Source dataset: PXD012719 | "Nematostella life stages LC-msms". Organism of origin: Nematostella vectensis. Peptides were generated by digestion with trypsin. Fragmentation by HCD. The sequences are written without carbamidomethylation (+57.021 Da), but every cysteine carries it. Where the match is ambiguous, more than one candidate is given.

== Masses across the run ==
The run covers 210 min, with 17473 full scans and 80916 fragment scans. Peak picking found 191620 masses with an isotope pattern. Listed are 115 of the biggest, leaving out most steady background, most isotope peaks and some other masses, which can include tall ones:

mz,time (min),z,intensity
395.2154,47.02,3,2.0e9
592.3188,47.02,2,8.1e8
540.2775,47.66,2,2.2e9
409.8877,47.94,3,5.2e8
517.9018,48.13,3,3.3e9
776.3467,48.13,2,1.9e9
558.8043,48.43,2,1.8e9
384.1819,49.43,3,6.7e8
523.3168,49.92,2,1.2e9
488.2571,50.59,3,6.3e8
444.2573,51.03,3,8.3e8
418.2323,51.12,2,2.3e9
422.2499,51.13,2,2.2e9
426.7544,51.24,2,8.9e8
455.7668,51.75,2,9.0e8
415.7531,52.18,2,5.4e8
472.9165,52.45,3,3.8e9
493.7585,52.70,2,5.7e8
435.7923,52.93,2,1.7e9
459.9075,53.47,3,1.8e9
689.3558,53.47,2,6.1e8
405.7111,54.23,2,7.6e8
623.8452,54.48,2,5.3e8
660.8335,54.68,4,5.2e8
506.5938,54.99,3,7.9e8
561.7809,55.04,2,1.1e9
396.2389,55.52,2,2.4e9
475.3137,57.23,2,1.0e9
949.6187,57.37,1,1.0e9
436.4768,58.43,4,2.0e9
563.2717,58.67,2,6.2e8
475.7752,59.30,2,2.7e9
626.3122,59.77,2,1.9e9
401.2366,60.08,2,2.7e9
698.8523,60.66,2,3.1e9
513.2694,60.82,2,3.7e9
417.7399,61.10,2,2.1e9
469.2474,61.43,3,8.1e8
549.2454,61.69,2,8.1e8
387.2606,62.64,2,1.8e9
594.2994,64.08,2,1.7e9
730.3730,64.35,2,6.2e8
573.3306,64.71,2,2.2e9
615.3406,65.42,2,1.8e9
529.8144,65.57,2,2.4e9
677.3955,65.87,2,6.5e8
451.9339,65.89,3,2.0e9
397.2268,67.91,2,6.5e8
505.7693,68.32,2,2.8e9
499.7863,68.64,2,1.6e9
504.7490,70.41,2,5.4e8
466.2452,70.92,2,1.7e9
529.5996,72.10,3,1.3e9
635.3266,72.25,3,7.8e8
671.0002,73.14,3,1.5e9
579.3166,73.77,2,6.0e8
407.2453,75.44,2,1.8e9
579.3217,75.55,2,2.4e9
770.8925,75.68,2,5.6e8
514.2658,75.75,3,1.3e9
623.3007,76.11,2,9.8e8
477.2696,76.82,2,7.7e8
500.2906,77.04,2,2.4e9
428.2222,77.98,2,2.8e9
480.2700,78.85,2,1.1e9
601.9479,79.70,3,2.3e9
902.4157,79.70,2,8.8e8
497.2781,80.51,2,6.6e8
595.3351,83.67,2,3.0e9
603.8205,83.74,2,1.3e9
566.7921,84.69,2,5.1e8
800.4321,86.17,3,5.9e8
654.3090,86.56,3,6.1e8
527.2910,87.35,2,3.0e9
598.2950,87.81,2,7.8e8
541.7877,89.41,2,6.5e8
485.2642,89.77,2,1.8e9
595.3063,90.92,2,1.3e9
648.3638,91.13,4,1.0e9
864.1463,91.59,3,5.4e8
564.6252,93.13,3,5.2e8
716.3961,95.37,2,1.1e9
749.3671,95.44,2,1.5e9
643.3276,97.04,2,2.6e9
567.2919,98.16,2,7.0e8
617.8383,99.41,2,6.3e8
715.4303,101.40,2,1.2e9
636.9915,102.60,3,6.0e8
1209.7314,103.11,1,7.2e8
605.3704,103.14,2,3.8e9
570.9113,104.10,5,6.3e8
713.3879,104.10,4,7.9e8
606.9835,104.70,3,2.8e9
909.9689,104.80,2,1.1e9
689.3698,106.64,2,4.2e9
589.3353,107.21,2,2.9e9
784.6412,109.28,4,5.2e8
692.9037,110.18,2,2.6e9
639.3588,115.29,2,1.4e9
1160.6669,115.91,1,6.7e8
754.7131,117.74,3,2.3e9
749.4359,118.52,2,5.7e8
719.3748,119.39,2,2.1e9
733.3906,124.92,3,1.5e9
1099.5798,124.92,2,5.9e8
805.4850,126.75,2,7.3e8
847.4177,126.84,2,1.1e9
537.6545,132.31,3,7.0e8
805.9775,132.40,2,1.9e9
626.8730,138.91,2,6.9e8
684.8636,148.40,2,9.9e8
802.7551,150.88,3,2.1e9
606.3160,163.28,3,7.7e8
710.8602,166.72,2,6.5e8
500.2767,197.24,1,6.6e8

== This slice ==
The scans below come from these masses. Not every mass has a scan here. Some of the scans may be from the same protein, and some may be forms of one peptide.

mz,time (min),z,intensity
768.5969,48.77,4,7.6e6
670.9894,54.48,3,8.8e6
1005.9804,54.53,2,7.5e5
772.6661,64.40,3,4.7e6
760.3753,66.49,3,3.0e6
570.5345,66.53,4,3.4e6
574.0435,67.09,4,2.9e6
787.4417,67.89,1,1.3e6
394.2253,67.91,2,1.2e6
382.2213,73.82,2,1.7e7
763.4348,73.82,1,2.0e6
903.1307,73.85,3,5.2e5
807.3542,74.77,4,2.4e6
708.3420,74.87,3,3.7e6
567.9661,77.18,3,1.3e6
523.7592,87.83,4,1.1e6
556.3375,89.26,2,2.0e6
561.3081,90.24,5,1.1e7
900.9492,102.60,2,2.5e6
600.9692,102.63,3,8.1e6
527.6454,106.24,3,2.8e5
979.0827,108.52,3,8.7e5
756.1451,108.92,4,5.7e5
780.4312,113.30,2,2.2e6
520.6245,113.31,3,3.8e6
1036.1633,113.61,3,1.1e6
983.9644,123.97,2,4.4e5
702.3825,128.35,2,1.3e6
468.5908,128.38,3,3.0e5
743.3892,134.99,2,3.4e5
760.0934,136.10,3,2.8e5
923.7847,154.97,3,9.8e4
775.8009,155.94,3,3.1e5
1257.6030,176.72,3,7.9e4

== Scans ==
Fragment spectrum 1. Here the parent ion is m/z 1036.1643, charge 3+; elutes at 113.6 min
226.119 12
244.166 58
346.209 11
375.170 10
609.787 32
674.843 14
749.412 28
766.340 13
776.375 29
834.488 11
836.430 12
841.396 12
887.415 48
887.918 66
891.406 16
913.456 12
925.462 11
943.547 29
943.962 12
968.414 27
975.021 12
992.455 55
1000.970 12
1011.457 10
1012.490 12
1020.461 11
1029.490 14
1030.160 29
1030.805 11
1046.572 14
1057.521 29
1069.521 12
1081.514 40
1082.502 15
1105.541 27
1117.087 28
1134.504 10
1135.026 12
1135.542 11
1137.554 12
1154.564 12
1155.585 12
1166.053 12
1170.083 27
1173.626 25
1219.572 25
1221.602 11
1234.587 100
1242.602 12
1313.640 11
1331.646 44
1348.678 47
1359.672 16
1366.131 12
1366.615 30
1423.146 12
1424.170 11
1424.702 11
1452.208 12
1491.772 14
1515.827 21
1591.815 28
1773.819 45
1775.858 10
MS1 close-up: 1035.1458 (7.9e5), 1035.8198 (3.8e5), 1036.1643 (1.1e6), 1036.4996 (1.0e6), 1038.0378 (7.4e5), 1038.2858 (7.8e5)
First choice: KMDEYVAMLHLPTFDAHLTDLSDDQAK at M+2
P(correct): 0.99
Annotation:
- 346.209: y3
- 375.170: b3
- 609.787: b10^2+
- 766.340: b6
- 776.375: y7
- 887.415: y16^2+
- 887.918: b15-NH3^2+
- 891.406: y8
- 943.962: y17^2+
- 968.414: b8
- 992.455: y9
- 1012.490: y18^2+
- 1029.490: precursor-H2O^3+
- 1081.514: b9
- 1105.541: y10
- 1170.083: y21^2+
- 1221.602: b21^2+
- 1242.602: y11
- 1313.640: y12
- 1331.646: b11
- 1423.146: y25^2+
- 1773.819: y16

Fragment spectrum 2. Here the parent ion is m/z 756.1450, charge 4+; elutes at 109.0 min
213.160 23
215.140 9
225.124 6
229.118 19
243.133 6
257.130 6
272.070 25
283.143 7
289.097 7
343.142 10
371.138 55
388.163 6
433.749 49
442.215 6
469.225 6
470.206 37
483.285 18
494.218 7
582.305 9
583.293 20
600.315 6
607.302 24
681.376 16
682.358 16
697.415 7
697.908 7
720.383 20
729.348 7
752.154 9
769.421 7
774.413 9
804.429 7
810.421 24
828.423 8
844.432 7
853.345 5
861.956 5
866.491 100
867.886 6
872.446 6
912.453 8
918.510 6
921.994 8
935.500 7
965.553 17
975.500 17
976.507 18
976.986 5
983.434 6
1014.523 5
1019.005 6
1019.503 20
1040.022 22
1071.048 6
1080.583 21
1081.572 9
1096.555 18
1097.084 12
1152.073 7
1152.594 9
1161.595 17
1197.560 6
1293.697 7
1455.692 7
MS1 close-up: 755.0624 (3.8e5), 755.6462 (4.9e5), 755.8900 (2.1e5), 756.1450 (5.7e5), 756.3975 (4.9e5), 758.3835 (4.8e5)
First choice: QCVVLVELEDLNGKENVDVPCHVLIK at M+2
P(correct): 0.85
Runners-up: anything else 0.15
Annotation:
- 213.160: int VL
- 215.140: int EL-CO
- 225.124: int EL-H2O
- 229.118: int VE
- 243.133: int EL
- 272.070: b2-NH3
- 289.097: b2
- 371.138: b3-NH3
- 388.163: b3
- 433.749: y7^2+
- 469.225: b4-H2O
- 470.206: b4-NH3
- 483.285: y8^2+
- 494.218: int VPCH
- 582.305: b5-H2O
- 583.293: b5-NH3
- 600.315: b5
- 607.302: int PCHVL
- 681.376: b6-H2O
- 682.358: b6-NH3
- 720.383: int PCHVLI
- 774.413: y20^3+
- 804.429: y14^2+
- 810.421: b7-H2O
- 828.423: b7
- 866.491: y7
- 912.453: b16-NH3^2+
- 965.553: y8
- 975.500: y17^2+
- 1019.005: b18-H2O^2+
- 1019.503: b18-NH3^2+
- 1040.022: y18^2+
- 1080.583: y9
- 1096.555: y19^2+
- 1152.073: y20-H2O^2+
- 1152.594: y20-NH3^2+
- 1197.560: b21-NH3^2+
- 1293.697: y11

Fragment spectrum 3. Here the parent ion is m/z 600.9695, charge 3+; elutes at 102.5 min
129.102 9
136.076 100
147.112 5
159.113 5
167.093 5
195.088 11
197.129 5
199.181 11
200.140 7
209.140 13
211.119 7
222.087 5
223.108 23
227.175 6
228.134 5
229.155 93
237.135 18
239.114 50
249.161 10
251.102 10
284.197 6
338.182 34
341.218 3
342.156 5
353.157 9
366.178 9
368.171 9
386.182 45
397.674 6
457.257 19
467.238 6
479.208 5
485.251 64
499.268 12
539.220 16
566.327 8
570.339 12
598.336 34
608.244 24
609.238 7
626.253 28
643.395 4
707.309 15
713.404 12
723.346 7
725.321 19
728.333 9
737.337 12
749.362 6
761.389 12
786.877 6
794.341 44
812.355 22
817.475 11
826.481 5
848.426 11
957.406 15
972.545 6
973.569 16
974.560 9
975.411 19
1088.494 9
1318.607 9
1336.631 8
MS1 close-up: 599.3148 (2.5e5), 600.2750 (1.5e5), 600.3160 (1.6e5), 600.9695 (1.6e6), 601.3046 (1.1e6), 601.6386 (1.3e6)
First choice: THNGESVSYLFTHVPL
P(correct): 0.99
Annotation:
- 136.076: imm Y
- 197.129: int VP
- 209.140: int HV-CO
- 211.119: a2
- 223.108: int SY-CO
- 229.155: y2
- 237.135: int HV
- 239.114: b2
- 251.102: int SY
- 338.182: int THV
- 353.157: b3
- 368.171: int FTH-H2O
- 386.182: int FTH
- 397.674: b8-H2O^2+
- 479.208: b9-H2O^2+
- 485.251: int FTHV
- 499.268: int LFTH
- 539.220: b5
- 566.327: y5
- 608.244: b6-H2O
- 626.253: b6
- 707.309: b7-H2O
- 713.404: y6
- 725.321: b7
- 728.333: b13-H2O^2+
- 737.337: b13^2+
- 786.877: b14^2+
- 794.341: b8-H2O
- 812.355: b8
- 826.481: y7
- 957.406: b9-H2O
- 975.411: b9
- 1088.494: b10
- 1318.607: b12-H2O
- 1336.631: b12

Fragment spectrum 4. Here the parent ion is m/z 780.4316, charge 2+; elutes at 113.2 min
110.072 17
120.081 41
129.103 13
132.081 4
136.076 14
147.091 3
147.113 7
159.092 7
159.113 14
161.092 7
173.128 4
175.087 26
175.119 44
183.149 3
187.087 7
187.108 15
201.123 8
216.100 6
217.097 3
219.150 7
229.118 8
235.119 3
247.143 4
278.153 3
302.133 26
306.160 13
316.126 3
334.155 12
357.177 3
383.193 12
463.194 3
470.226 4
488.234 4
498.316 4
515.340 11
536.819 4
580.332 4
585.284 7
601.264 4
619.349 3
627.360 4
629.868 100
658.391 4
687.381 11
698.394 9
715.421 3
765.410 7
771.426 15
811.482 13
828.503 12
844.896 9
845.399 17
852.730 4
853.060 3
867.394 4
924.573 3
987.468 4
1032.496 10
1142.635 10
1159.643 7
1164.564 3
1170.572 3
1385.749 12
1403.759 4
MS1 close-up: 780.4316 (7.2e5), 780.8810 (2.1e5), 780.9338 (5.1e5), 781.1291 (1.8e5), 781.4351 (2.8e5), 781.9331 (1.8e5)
First choice: SVDVSMILAEAIRR
P(correct): 0.99
Annotation:
- 159.113: a2
- 175.119: y1
- 187.108: b2
- 302.133: b3
- 383.193: b4-H2O
- 470.226: b5-H2O
- 488.234: b5
- 498.316: y4-NH3
- 515.340: y4
- 536.819: y9^2+
- 580.332: y10^2+
- 601.264: b6-H2O
- 627.360: y5-NH3
- 629.868: y11^2+
- 687.381: y12^2+
- 698.394: y6-NH3
- 715.421: y6
- 771.426: precursor-H2O^2+
- 811.482: y7-NH3
- 828.503: y7
- 924.573: y8-NH3
- 1142.635: y10-NH3
- 1159.643: y10
- 1385.749: b13

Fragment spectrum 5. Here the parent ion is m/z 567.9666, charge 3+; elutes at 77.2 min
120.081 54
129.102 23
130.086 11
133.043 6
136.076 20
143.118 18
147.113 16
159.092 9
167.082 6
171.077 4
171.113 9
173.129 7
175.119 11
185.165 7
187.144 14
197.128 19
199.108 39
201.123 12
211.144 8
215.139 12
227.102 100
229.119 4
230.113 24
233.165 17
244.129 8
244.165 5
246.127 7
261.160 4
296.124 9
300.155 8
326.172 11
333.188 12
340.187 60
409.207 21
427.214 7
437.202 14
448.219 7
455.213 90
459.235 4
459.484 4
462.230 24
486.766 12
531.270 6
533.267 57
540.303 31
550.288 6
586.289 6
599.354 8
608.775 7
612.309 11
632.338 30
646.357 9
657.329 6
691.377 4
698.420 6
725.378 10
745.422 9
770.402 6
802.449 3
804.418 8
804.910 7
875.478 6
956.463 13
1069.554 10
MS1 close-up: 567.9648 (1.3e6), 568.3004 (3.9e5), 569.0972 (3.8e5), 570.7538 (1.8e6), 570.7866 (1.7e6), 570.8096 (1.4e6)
First choice: ADLADKGDLGLVAEASR at M+1
P(correct): 0.99
Annotation:
- 175.119: y1
- 300.155: b3
- 333.188: y3
- 462.230: y4
- 533.267: y5
- 632.338: y6
- 745.422: y7
- 802.449: y8
- 956.463: b10
- 1069.554: b11

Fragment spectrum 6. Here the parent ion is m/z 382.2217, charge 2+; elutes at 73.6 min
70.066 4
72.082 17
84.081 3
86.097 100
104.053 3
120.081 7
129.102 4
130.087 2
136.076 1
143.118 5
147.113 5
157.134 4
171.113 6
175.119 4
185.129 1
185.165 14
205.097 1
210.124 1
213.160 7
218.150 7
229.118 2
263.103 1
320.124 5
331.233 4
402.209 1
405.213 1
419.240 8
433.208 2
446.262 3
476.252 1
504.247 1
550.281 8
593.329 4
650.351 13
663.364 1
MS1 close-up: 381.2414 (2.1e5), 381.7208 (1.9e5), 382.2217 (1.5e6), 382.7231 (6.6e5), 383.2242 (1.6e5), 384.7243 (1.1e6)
First choice: LGFDLAK
P(correct): 0.99
Annotation:
- 84.081: imm K-NH3
- 86.097: imm L/I
- 120.081: imm F
- 129.102: y1-H2O
- 130.087: y1-NH3
- 143.118: a2
- 147.113: y1
- 157.134: int LA-CO
- 171.113: b2
- 185.129: int LA
- 205.097: int GF
- 218.150: y2
- 229.118: int DL
- 263.103: int FD
- 320.124: int GFD
- 331.233: y3
- 405.213: a4
- 433.208: b4
- 446.262: y4
- 593.329: y5
- 650.351: y6

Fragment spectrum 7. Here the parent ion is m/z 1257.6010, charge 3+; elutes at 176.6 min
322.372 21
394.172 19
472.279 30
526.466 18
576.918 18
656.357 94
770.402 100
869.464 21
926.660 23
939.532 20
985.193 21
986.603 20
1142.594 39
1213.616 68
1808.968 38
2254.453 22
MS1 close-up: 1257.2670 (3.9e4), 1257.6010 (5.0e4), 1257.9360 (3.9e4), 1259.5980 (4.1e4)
First choice: GICSMIGANPGGVVQDFIFFCDAVASWVNPSPDLK at M+2
P(correct): 0.55
Runners-up: anything else 0.45
Annotation:
- 472.279: y4
- 656.357: y6
- 770.402: y7
- 869.464: y8
- 1142.594: y10
- 1213.616: y11

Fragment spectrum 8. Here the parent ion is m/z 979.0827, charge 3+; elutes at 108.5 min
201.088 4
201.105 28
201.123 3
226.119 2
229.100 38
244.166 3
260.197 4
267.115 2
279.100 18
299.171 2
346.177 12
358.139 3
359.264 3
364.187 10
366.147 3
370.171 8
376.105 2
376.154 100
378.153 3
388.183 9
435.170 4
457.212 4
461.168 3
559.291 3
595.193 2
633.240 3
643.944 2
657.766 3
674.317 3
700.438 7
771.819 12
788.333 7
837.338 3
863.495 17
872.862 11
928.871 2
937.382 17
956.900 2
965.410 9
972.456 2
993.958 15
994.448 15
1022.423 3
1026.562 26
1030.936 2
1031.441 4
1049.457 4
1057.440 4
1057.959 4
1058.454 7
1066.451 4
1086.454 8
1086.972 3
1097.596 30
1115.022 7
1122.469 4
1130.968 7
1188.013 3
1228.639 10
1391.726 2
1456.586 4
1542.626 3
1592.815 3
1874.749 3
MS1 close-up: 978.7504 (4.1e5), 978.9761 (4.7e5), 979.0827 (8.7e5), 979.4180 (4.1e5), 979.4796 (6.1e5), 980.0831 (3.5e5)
First choice: QTGTPPYCDGTHASPMVEMAEIGQPME at M+1
P(correct): 0.90
Annotation:
- 279.100: y2
- 299.171: int IGQ
- 358.139: y3-H2O
- 370.171: b4-H2O
- 376.154: y3
- 388.183: b4
- 457.212: int PMVE
- 461.168: int EMAE
- 674.317: y6
- 956.900: b18-NH3^2+
- 965.410: b18^2+
- 1022.423: b19-NH3^2+
- 1030.936: b19^2+
- 1031.441: b19^2+ isotope
- 1057.440: b20-H2O^2+
- 1066.451: b20^2+
- 1086.454: y20-H2O^2+
- 1122.469: b21-NH3^2+
- 1130.968: b21^2+
- 1456.586: b14-NH3

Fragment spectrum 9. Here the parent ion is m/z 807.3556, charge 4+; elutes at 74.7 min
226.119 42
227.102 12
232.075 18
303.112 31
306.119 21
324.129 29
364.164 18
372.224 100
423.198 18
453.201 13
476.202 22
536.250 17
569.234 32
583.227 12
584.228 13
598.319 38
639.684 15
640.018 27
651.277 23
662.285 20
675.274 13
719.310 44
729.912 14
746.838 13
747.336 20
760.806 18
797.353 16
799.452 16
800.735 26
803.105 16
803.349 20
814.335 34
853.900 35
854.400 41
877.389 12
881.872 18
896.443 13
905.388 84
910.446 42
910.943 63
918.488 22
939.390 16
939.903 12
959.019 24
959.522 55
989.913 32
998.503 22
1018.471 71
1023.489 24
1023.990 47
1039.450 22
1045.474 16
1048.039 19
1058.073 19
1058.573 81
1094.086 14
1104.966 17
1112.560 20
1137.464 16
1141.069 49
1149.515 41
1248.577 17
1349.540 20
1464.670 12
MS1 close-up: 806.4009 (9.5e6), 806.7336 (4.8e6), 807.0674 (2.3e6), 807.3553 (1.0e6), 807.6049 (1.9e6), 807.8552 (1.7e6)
First choice: RFENDGWLMVTDNKGNPDGEHYDATCGK
P(correct): 0.75
Runners-up: anything else 0.25
Annotation:
- 306.119: int GEH-H2O
- 324.129: int GEH
- 364.164: y3
- 453.201: b7^2+
- 476.202: y8^2+
- 536.250: y5
- 569.234: y10^2+
- 651.277: y6
- 662.285: b5
- 675.274: y12^2+
- 719.310: b6
- 760.806: y14^2+
- 803.105: precursor-NH3^4+
- 803.349: precursor-NH3^4+ isotope
- 814.335: y7
- 853.900: b14^2+
- 854.400: b14^2+ isotope
- 877.389: a7
- 881.872: y16^2+
- 905.388: b7
- 939.390: y17^2+
- 989.913: y18^2+
- 1018.471: b8
- 1039.450: y19^2+
- 1045.474: b18^2+
- 1104.966: y20^2+
- 1137.464: y10
- 1149.515: b9
- 1248.577: b10
- 1349.540: y12
- 1464.670: b12

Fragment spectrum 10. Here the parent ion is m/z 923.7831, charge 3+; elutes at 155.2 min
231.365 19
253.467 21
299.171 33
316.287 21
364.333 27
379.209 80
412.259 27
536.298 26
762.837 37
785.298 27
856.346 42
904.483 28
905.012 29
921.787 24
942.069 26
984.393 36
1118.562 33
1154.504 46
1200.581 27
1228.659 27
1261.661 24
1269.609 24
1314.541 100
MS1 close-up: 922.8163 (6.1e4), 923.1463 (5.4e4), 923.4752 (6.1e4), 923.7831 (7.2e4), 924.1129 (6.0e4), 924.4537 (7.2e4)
First choice: GLGAIVYITEIDPICGLQACMDGFR
P(correct): 0.90
Annotation:
- 299.171: b4
- 379.209: y3
- 412.259: b5
- 762.837: y13^2+
- 785.298: y6
- 856.346: y7
- 984.393: y8
- 1154.504: y10
- 1314.541: y11

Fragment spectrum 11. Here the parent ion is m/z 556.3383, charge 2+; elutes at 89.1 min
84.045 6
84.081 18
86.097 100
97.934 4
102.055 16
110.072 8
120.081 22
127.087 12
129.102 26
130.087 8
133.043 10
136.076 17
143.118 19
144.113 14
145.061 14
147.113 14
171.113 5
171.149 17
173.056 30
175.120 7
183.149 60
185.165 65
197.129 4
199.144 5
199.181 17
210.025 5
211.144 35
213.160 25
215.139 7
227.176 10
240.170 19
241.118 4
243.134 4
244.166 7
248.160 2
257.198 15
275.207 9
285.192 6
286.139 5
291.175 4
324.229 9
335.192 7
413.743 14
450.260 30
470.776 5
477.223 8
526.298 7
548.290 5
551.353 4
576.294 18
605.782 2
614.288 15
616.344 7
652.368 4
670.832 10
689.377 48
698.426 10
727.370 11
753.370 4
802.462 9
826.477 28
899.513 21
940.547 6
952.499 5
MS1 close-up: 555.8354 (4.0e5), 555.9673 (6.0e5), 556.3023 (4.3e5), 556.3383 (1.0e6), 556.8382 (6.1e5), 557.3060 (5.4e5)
First choice: LVPILVNGMR
P(correct): 0.99
Annotation:
- 86.097: imm L/I
- 175.120: y1
- 185.165: a2
- 213.160: b2
- 324.229: int PIL
- 450.260: y8^2+
- 477.223: y4
- 576.294: y5
- 689.377: y6
- 802.462: y7
- 899.513: y8

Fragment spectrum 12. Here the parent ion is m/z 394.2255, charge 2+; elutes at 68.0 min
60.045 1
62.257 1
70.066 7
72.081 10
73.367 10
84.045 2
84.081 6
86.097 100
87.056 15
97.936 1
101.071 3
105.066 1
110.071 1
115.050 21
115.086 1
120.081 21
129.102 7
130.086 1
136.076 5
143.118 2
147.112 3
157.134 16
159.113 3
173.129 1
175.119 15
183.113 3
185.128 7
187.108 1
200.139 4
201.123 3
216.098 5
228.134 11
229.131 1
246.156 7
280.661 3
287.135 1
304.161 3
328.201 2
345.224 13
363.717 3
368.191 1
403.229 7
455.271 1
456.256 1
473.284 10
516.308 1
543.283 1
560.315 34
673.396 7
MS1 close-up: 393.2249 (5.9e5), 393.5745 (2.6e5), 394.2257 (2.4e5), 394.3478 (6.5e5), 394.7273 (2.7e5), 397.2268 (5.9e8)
First choice: LNSQVAR
P(correct): 0.95
Annotation:
- 60.045: imm S
- 72.081: imm V
- 84.045: imm Q-NH3
- 86.097: imm L/I
- 87.056: imm N
- 101.071: imm Q
- 175.119: y1
- 200.139: a2
- 216.098: int SQ
- 228.134: b2
- 229.131: y2-NH3
- 246.156: y2
- 280.661: y5^2+
- 328.201: y3-NH3
- 345.224: y3
- 455.271: y4-H2O
- 456.256: y4-NH3
- 473.284: y4
- 543.283: y5-NH3
- 560.315: y5

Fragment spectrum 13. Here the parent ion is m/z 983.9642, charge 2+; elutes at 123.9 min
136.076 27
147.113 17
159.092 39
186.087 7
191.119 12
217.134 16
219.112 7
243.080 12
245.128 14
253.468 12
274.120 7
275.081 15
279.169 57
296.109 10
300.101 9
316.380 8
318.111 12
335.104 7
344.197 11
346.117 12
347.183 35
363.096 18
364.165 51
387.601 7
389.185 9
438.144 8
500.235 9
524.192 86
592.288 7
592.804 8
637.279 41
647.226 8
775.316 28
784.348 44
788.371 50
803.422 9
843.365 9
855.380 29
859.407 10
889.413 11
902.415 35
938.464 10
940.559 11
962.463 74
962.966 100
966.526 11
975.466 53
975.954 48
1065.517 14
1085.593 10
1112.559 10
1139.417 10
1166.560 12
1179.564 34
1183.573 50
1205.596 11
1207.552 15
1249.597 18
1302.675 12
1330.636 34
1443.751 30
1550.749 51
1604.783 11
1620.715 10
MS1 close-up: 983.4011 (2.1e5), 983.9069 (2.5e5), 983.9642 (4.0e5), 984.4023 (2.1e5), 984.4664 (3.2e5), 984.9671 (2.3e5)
First choice: (carb)-FRPTQDNPLAFLCGCK
P(correct): 0.65
Runners-up: anything else 0.35
Annotation:
- 147.113: y1
- 191.119: int AF-CO
- 219.112: int AF
- 274.120: int LC
- 347.183: b2
- 364.165: y3
- 500.235: b8^2+
- 524.192: y4
- 592.288: b10^2+
- 637.279: y5
- 784.348: y6
- 788.371: b6
- 855.380: y7
- 902.415: b7
- 975.466: precursor-NH3^2+
- 1065.517: y9
- 1112.559: b9
- 1166.560: b10-NH3
- 1179.564: y10
- 1183.573: b10
- 1330.636: b11
- 1443.751: b12

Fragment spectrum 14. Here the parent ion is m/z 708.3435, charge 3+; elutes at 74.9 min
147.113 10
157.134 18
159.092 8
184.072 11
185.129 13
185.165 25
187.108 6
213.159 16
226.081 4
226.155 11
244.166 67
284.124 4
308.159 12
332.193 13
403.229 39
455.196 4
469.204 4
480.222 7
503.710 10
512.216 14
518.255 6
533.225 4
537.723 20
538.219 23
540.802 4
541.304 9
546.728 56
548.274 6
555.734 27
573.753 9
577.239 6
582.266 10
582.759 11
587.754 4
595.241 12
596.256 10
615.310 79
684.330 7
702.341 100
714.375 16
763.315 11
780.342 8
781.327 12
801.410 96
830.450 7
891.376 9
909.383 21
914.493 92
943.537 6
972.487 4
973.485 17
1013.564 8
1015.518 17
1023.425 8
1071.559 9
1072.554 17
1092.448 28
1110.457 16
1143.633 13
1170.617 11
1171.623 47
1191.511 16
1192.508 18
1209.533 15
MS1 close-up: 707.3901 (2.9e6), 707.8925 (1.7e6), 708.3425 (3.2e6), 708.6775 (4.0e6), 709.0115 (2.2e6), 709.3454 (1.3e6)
First choice: ENVHDWQNSVIVSPDAGGAK
P(correct): 0.99
Annotation:
- 147.113: y1
- 159.092: imm W
- 185.165: int VI-CO
- 187.108: int SV
- 213.159: int VI
- 226.081: b2-H2O
- 284.124: int PDA
- 308.159: y7^2+
- 332.193: y4
- 403.229: y5
- 455.196: b7^2+
- 469.204: int PDAGGA
- 480.222: b4
- 503.710: b8-NH3^2+
- 512.216: b8^2+
- 518.255: y6
- 546.728: b9-H2O^2+
- 555.734: b9^2+
- 577.239: b5-H2O
- 595.241: b5
- 596.256: b10-H2O^2+
- 615.310: y7
- 684.330: y8-H2O
- 702.341: y8
- 763.315: b6-H2O
- 781.327: b6
- 801.410: y9
- 891.376: b7-H2O
- 909.383: b7
- 914.493: y10
- 1013.564: y11
- 1023.425: b8
- 1092.448: b9-H2O
- 1110.457: b9
- 1191.511: b10-H2O
- 1192.508: b10-NH3
- 1209.533: b10

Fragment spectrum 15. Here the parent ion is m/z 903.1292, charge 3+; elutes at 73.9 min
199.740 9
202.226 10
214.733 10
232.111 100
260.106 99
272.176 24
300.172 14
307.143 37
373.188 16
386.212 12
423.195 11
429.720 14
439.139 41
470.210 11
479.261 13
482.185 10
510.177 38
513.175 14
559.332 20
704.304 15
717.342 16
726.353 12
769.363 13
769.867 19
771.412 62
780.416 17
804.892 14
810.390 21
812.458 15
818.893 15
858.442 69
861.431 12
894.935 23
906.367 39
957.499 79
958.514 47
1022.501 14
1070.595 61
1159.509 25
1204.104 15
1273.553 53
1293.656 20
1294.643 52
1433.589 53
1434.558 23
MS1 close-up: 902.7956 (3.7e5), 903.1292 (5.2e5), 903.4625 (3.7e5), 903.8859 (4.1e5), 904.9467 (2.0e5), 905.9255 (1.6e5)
First choice: WIKENVHDWQNSVIVSPDAGGAKR at M+1
P(correct): 0.90
Annotation:
- 272.176: a2
- 300.172: b2
- 386.212: y8^2+
- 429.720: y9^2+
- 479.261: y10^2+
- 559.332: y6
- 717.342: b11-NH3^2+
- 769.363: b12^2+
- 769.867: b12^2+ isotope
- 771.412: y8
- 810.390: b13-NH3^2+
- 818.893: b13^2+
- 858.442: y9
- 957.499: y10
- 1022.501: b8
- 1070.595: y11
- 1204.104: y22^2+

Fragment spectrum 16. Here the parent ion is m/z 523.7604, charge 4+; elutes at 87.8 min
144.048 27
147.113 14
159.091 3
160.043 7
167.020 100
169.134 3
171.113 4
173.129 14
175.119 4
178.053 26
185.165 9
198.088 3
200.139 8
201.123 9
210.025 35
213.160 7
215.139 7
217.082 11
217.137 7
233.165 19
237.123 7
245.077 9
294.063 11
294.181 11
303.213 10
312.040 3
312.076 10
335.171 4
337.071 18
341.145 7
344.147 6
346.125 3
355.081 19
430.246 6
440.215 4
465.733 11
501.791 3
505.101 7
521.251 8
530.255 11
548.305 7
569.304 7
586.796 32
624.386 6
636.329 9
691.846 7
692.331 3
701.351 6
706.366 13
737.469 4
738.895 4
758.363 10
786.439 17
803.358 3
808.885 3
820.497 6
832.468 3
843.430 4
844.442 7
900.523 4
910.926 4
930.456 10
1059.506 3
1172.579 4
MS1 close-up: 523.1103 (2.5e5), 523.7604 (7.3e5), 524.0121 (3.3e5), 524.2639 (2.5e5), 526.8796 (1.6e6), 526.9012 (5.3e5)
First choice: IGTGFTDEVLESHHQFFK
P(correct): 0.99
Annotation:
- 147.113: y1
- 171.113: b2
- 294.181: y2
- 344.147: int DEV
- 346.125: int TDE
- 465.733: y7^2+
- 521.251: y8-H2O^2+
- 530.255: y8^2+
- 569.304: y4
- 586.796: y9^2+
- 636.329: y10^2+
- 691.846: y11-H2O^2+
- 692.331: b7
- 706.366: y5
- 758.363: y12^2+
- 803.358: b8-H2O
- 808.885: y13^2+
- 843.430: y6
- 910.926: y15^2+
- 930.456: y7
- 1059.506: y8
- 1172.579: y9

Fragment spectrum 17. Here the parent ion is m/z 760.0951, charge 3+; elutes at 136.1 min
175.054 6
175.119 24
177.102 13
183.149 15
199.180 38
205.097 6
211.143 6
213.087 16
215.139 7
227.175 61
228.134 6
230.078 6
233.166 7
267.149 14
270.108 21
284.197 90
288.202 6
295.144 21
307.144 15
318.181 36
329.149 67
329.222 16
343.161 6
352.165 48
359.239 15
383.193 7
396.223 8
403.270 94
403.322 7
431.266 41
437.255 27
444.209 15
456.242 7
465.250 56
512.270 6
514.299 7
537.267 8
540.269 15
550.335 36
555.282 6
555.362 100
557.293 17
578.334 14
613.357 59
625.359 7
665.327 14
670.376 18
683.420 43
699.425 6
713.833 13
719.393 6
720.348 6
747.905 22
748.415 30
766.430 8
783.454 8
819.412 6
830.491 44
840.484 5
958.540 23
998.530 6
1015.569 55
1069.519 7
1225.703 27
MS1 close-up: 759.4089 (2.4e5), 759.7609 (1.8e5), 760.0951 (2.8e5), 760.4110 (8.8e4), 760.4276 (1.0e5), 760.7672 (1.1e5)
First choice: LNDTLLLGPDPLGQFQPVAIR at M+1
P(correct): 0.99
Annotation:
- 175.119: y1
- 228.134: b2
- 270.108: int GPD
- 284.197: int LLG
- 288.202: y2
- 343.161: b3
- 359.239: y3
- 383.193: int LGPD
- 396.223: int PLGQ
- 444.209: b4
- 540.269: b5-NH3
- 555.362: y5
- 557.293: b5
- 613.357: y11^2+
- 670.376: b6
- 683.420: y6
- 719.393: y13^2+
- 747.905: y14^2+
- 766.430: b7-NH3
- 783.454: b7
- 830.491: y7
- 840.484: b8
- 958.540: y8
- 998.530: y9-NH3
- 1015.569: y9
- 1225.703: y11

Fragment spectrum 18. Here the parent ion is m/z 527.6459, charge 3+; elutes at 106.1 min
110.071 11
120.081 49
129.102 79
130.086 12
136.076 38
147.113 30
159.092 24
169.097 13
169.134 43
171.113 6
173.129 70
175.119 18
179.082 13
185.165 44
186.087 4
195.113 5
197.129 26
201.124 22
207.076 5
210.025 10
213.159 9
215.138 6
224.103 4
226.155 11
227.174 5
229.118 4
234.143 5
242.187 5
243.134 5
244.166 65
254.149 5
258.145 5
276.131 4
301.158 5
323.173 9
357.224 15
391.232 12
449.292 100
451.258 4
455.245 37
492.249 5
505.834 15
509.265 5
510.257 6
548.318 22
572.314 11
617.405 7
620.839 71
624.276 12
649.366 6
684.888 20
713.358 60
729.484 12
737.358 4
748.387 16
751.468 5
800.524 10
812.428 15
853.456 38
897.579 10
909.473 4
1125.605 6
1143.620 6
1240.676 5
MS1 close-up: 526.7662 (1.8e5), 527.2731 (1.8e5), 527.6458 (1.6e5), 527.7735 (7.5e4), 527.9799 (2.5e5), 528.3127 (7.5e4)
First choice: VLKPPQWDILFPK
P(correct): 0.99
Annotation:
- 120.081: imm F
- 129.102: y1-H2O
- 130.086: y1-NH3
- 147.113: y1
- 159.092: imm W
- 185.165: a2
- 213.159: b2
- 226.155: y2-H2O
- 244.166: y2
- 323.173: int PPQ
- 391.232: y3
- 572.314: y9^2+
- 617.405: y5
- 620.839: y10^2+
- 624.276: int PPQWD
- 684.888: y11^2+
- 737.358: int PPQWDI
- 1125.605: y9-H2O
- 1143.620: y9
- 1240.676: y10

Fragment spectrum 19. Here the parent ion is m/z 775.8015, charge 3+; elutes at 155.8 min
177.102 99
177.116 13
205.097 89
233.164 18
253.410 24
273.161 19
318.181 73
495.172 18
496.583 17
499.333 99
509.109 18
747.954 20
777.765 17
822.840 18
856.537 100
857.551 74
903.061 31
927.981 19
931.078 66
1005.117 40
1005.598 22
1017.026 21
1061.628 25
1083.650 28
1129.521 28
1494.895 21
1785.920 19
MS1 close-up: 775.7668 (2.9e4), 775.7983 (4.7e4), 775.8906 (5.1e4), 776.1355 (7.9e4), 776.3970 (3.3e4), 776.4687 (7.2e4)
First choice: GFLFGPLVALNLNLPFIPVRK
P(correct): 0.90
Annotation:
- 177.102: a2
- 205.097: b2
- 318.181: b3
- 499.333: y4
- 747.954: y13^2+
- 856.537: y7
- 931.078: y17^2+
- 1083.650: y9
- 1494.895: y13

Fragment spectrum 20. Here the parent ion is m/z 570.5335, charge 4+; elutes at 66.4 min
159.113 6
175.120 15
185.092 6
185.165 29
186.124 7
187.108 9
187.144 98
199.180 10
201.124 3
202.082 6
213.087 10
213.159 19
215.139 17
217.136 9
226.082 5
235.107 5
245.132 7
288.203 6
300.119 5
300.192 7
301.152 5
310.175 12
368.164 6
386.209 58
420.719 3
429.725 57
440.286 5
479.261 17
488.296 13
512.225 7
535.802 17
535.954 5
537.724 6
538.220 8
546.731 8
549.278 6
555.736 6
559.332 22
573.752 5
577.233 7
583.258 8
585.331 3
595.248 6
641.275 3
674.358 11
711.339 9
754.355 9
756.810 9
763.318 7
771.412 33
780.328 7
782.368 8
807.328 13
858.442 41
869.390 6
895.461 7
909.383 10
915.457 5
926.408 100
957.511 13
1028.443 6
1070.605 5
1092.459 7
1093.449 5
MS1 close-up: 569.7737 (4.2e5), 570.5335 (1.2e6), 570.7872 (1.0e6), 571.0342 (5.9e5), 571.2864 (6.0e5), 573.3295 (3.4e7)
Compared with scan 14, this peptide measures about 156.10 Da heavier. Shared peaks include scan 14's b5, b7, b8^2+ and b9^2+. Moved by the same mass, divided by the ion's charge: scan 14's y4 to 488.296 (y5 here), y5 to 559.332 (y6 here), y6 to 674.358 (y7 here), y7 to 771.412 (y8 here), y7^2+ to 386.209 (y8^2+ here).
First choice: ENVHDWQNSVIVSPDAGGAKR
P(correct): 0.99
Annotation:
- 159.113: int SV-CO
- 175.120: y1
- 185.092: int SP
- 185.165: int VI-CO
- 187.108: int SV
- 202.082: int NS
- 213.087: int PD
- 213.159: int VI
- 226.082: b2-H2O
- 300.119: int SPD
- 300.192: int SVI
- 301.152: int NSV
- 386.209: y8^2+
- 420.719: y9-H2O^2+
- 429.725: y9^2+
- 479.261: y10^2+
- 488.296: y5
- 512.225: b8^2+
- 535.802: y11^2+
- 546.731: b9-H2O^2+
- 555.736: b9^2+
- 559.332: y6
- 577.233: b5-H2O
- 585.331: y12^2+
- 595.248: b5
- 674.358: y7
- 711.339: b12^2+
- 763.318: b6-H2O
- 771.412: y8
- 858.442: y9
- 909.383: b7
- 957.511: y10
- 1070.605: y11
- 1092.459: b9-H2O
- 1093.449: b9-NH3

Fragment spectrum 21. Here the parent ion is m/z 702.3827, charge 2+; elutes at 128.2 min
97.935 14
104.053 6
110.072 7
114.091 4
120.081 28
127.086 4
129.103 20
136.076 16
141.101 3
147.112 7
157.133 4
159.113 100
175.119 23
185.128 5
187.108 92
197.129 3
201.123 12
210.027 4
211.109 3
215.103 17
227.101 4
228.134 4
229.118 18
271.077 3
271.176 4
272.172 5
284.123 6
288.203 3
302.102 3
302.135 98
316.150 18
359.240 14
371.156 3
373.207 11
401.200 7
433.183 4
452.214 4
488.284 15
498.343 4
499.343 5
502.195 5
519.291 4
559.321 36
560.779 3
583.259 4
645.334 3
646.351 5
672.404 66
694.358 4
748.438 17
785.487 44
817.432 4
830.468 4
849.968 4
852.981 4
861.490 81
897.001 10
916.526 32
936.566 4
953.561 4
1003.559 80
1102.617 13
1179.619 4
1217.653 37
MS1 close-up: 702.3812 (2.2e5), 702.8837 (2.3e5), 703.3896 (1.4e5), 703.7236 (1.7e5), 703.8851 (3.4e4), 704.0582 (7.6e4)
Against scan 4, this peptide measures about 156.10 Da lighter. The peaks in common include scan 4's b2, b3 and y1. Moved by the same mass: scan 4's y4 to 359.240 (y3 here), y6 to 559.321 (y5 here), y7 to 672.404 (y6 here), y10 to 1003.559 (y9 here).
First choice: SVDVSMILAEAIR
P(correct): 0.99
Annotation:
- 104.053: imm M
- 157.133: int LA-CO
- 159.113: a2
- 175.119: y1
- 185.128: int LA
- 187.108: b2
- 215.103: int VD
- 271.176: y2-NH3
- 284.123: b3-H2O
- 288.203: y2
- 302.135: b3
- 359.240: y3
- 373.207: a4
- 401.200: b4
- 488.284: y4
- 559.321: y5
- 672.404: y6
- 785.487: y7
- 916.526: y8
- 1003.559: y9
- 1102.617: y10
- 1217.653: y11

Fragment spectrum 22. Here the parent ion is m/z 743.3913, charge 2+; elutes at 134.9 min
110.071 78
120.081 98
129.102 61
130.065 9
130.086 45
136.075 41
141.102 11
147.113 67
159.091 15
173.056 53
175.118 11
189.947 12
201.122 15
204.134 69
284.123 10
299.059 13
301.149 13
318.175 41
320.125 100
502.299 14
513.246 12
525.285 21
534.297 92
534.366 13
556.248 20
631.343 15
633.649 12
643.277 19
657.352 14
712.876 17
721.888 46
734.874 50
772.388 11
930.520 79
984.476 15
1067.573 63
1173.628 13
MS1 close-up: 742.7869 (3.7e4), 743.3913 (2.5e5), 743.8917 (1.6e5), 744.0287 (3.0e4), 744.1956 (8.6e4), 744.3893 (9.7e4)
First choice: no reliable match

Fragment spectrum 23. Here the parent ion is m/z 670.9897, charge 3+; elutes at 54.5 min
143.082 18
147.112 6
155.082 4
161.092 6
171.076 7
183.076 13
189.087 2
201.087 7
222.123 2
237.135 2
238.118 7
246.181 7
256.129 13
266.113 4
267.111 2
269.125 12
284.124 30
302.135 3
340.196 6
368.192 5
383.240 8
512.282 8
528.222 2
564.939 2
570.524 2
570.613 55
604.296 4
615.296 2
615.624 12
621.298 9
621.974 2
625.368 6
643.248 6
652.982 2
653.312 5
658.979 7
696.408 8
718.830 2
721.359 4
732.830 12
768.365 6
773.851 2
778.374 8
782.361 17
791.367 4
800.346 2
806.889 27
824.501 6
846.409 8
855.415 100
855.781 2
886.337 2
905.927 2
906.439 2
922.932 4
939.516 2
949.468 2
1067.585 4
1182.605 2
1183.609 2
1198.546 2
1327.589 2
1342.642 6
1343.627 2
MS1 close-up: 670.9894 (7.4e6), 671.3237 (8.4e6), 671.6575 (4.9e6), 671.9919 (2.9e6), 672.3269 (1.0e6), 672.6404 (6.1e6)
First choice: (ac)-ASTPGNVCDQDKAIEHVK
P(correct): 0.99
Annotation:
- 147.112: y1
- 155.082: int PG
- 161.092: int ST-CO
- 171.076: int ST-H2O
- 183.076: b2-H2O
- 189.087: int ST
- 201.087: b2
- 237.135: int HV
- 238.118: int TPG-H2O
- 246.181: y2
- 256.129: int TPG
- 267.111: int EH
- 269.125: int PGN
- 284.124: b3-H2O
- 302.135: b3
- 340.196: y6-NH3^2+
- 368.192: int PGNV
- 383.240: y3
- 512.282: y4
- 528.222: int PGNVC
- 570.613: y15^3+
- 604.296: y16^3+
- 625.368: y5
- 643.248: int PGNVCD
- 696.408: y6
- 721.359: y12^2+
- 778.374: y13^2+
- 806.889: y14^2+
- 824.501: y7
- 846.409: y15-H2O^2+
- 855.415: y15^2+
- 939.516: y8
- 1067.585: y9
- 1182.605: y10
- 1183.609: y10 isotope
- 1342.642: y11

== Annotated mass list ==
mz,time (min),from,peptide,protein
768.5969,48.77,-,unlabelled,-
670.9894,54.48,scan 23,(ac)-ASTPGNVCDQDKAIEHVK,Adenine phosphoribosyltransferase (A7STC7)
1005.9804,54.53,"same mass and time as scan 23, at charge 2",(ac)-ASTPGNVCDQDKAIEHVK,Adenine phosphoribosyltransferase (A7STC7)
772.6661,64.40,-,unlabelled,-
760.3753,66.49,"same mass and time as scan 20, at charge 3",ENVHDWQNSVIVSPDAGGAKR,ribose-phosphate diphosphokinase (A7RNC7)
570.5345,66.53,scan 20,ENVHDWQNSVIVSPDAGGAKR,ribose-phosphate diphosphokinase (A7RNC7)
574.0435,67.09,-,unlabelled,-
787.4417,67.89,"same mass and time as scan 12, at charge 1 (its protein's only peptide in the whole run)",LNSQVAR,Folate receptor-like domain-containing protein (A7RFR7) (rests on one peptide)
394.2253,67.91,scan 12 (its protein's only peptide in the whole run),LNSQVAR,Folate receptor-like domain-containing protein (A7RFR7) (rests on one peptide)
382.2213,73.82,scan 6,LGFDLAK,ribose-phosphate diphosphokinase (A7RNC7)
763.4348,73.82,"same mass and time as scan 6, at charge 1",LGFDLAK,ribose-phosphate diphosphokinase (A7RNC7)
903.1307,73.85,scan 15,WIKENVHDWQNSVIVSPDAGGAKR at M+1,ribose-phosphate diphosphokinase (A7RNC7)
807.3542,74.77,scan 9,RFENDGWLMVTDNKGNPDGEHYDATCGK (uncertain),-
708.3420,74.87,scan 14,ENVHDWQNSVIVSPDAGGAK,ribose-phosphate diphosphokinase (A7RNC7)
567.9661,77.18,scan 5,ADLADKGDLGLVAEASR at M+1,DNA ligase (A7SCK7)
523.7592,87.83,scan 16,IGTGFTDEVLESHHQFFK,DNA ligase (A7SCK7)
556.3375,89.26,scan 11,LVPILVNGMR,Importin N-terminal domain-containing protein (A7S6U9)
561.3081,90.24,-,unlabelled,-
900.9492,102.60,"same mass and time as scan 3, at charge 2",THNGESVSYLFTHVPL,ribose-phosphate diphosphokinase (A7RNC7)
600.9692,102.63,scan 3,THNGESVSYLFTHVPL,ribose-phosphate diphosphokinase (A7RNC7)
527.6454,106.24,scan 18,VLKPPQWDILFPK,DZIP3-like HEPN domain-containing protein (A7SY36)
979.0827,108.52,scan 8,QTGTPPYCDGTHASPMVEMAEIGQPME at M+1,Iron-binding zinc finger CDGSH type domain-containing protein (A7RHW5)
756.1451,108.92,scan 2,QCVVLVELEDLNGKENVDVPCHVLIK at M+2,Adenine phosphoribosyltransferase (A7STC7)
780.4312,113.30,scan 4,SVDVSMILAEAIRR,ribose-phosphate diphosphokinase (A7RNC7)
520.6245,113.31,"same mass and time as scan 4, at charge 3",SVDVSMILAEAIRR,ribose-phosphate diphosphokinase (A7RNC7)
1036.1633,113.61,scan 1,KMDEYVAMLHLPTFDAHLTDLSDDQAK at M+2,Adenosylhomocysteinase (A7SRK8)
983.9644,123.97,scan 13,(carb)-FRPTQDNPLAFLCGCK (uncertain),"Iron-binding zinc finger CDGSH type domain-containing protein (A7RHW5), if the peptide is right"
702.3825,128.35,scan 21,SVDVSMILAEAIR,ribose-phosphate diphosphokinase (A7RNC7)
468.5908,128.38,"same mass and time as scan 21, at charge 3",SVDVSMILAEAIR,ribose-phosphate diphosphokinase (A7RNC7)
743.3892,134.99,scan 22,unlabelled,-
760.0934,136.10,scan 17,LNDTLLLGPDPLGQFQPVAIR at M+1,GTP-binding protein 1 (A7SDY7)
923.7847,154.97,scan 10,GLGAIVYITEIDPICGLQACMDGFR,Adenosylhomocysteinase (A7SRK8)
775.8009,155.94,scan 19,GFLFGPLVALNLNLPFIPVRK,Adenine phosphoribosyltransferase (A7STC7)
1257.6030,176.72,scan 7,GICSMIGANPGGVVQDFIFFCDAVASWVNPSPDLK at M+2 (uncertain),"Importin N-terminal domain-containing protein (A7S6U9), if the peptide is right"

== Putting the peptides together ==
- Scans 1 and 10: 2 peptides of Adenosylhomocysteinase (NEMVEDRAFT_v1g192745, A7SRK8). These scans cover residues 281-305 and 436-462 of its 479 residues.
- Scans 2, 19 and 23: 3 peptides of Adenine phosphoribosyltransferase (NEMVEDRAFT_v1g193324, A7STC7). These scans cover residues 2-19, 76-96 and 160-185 of its 186 residues.
- Scans 3, 4, 6, 14, 15, 20 and 21: 7 peptides of ribose-phosphate diphosphokinase (NEMVEDRAFT_v1g180130, A7RNC7). These scans cover residues 23-29, 154-177 and 289-318 of its 318 residues.
- Scans 5 and 16: 2 peptides of DNA ligase (NEMVEDRAFT_v1g188209, A7SCK7). These scans cover residues 63-79 and 488-505 of its 609 residues.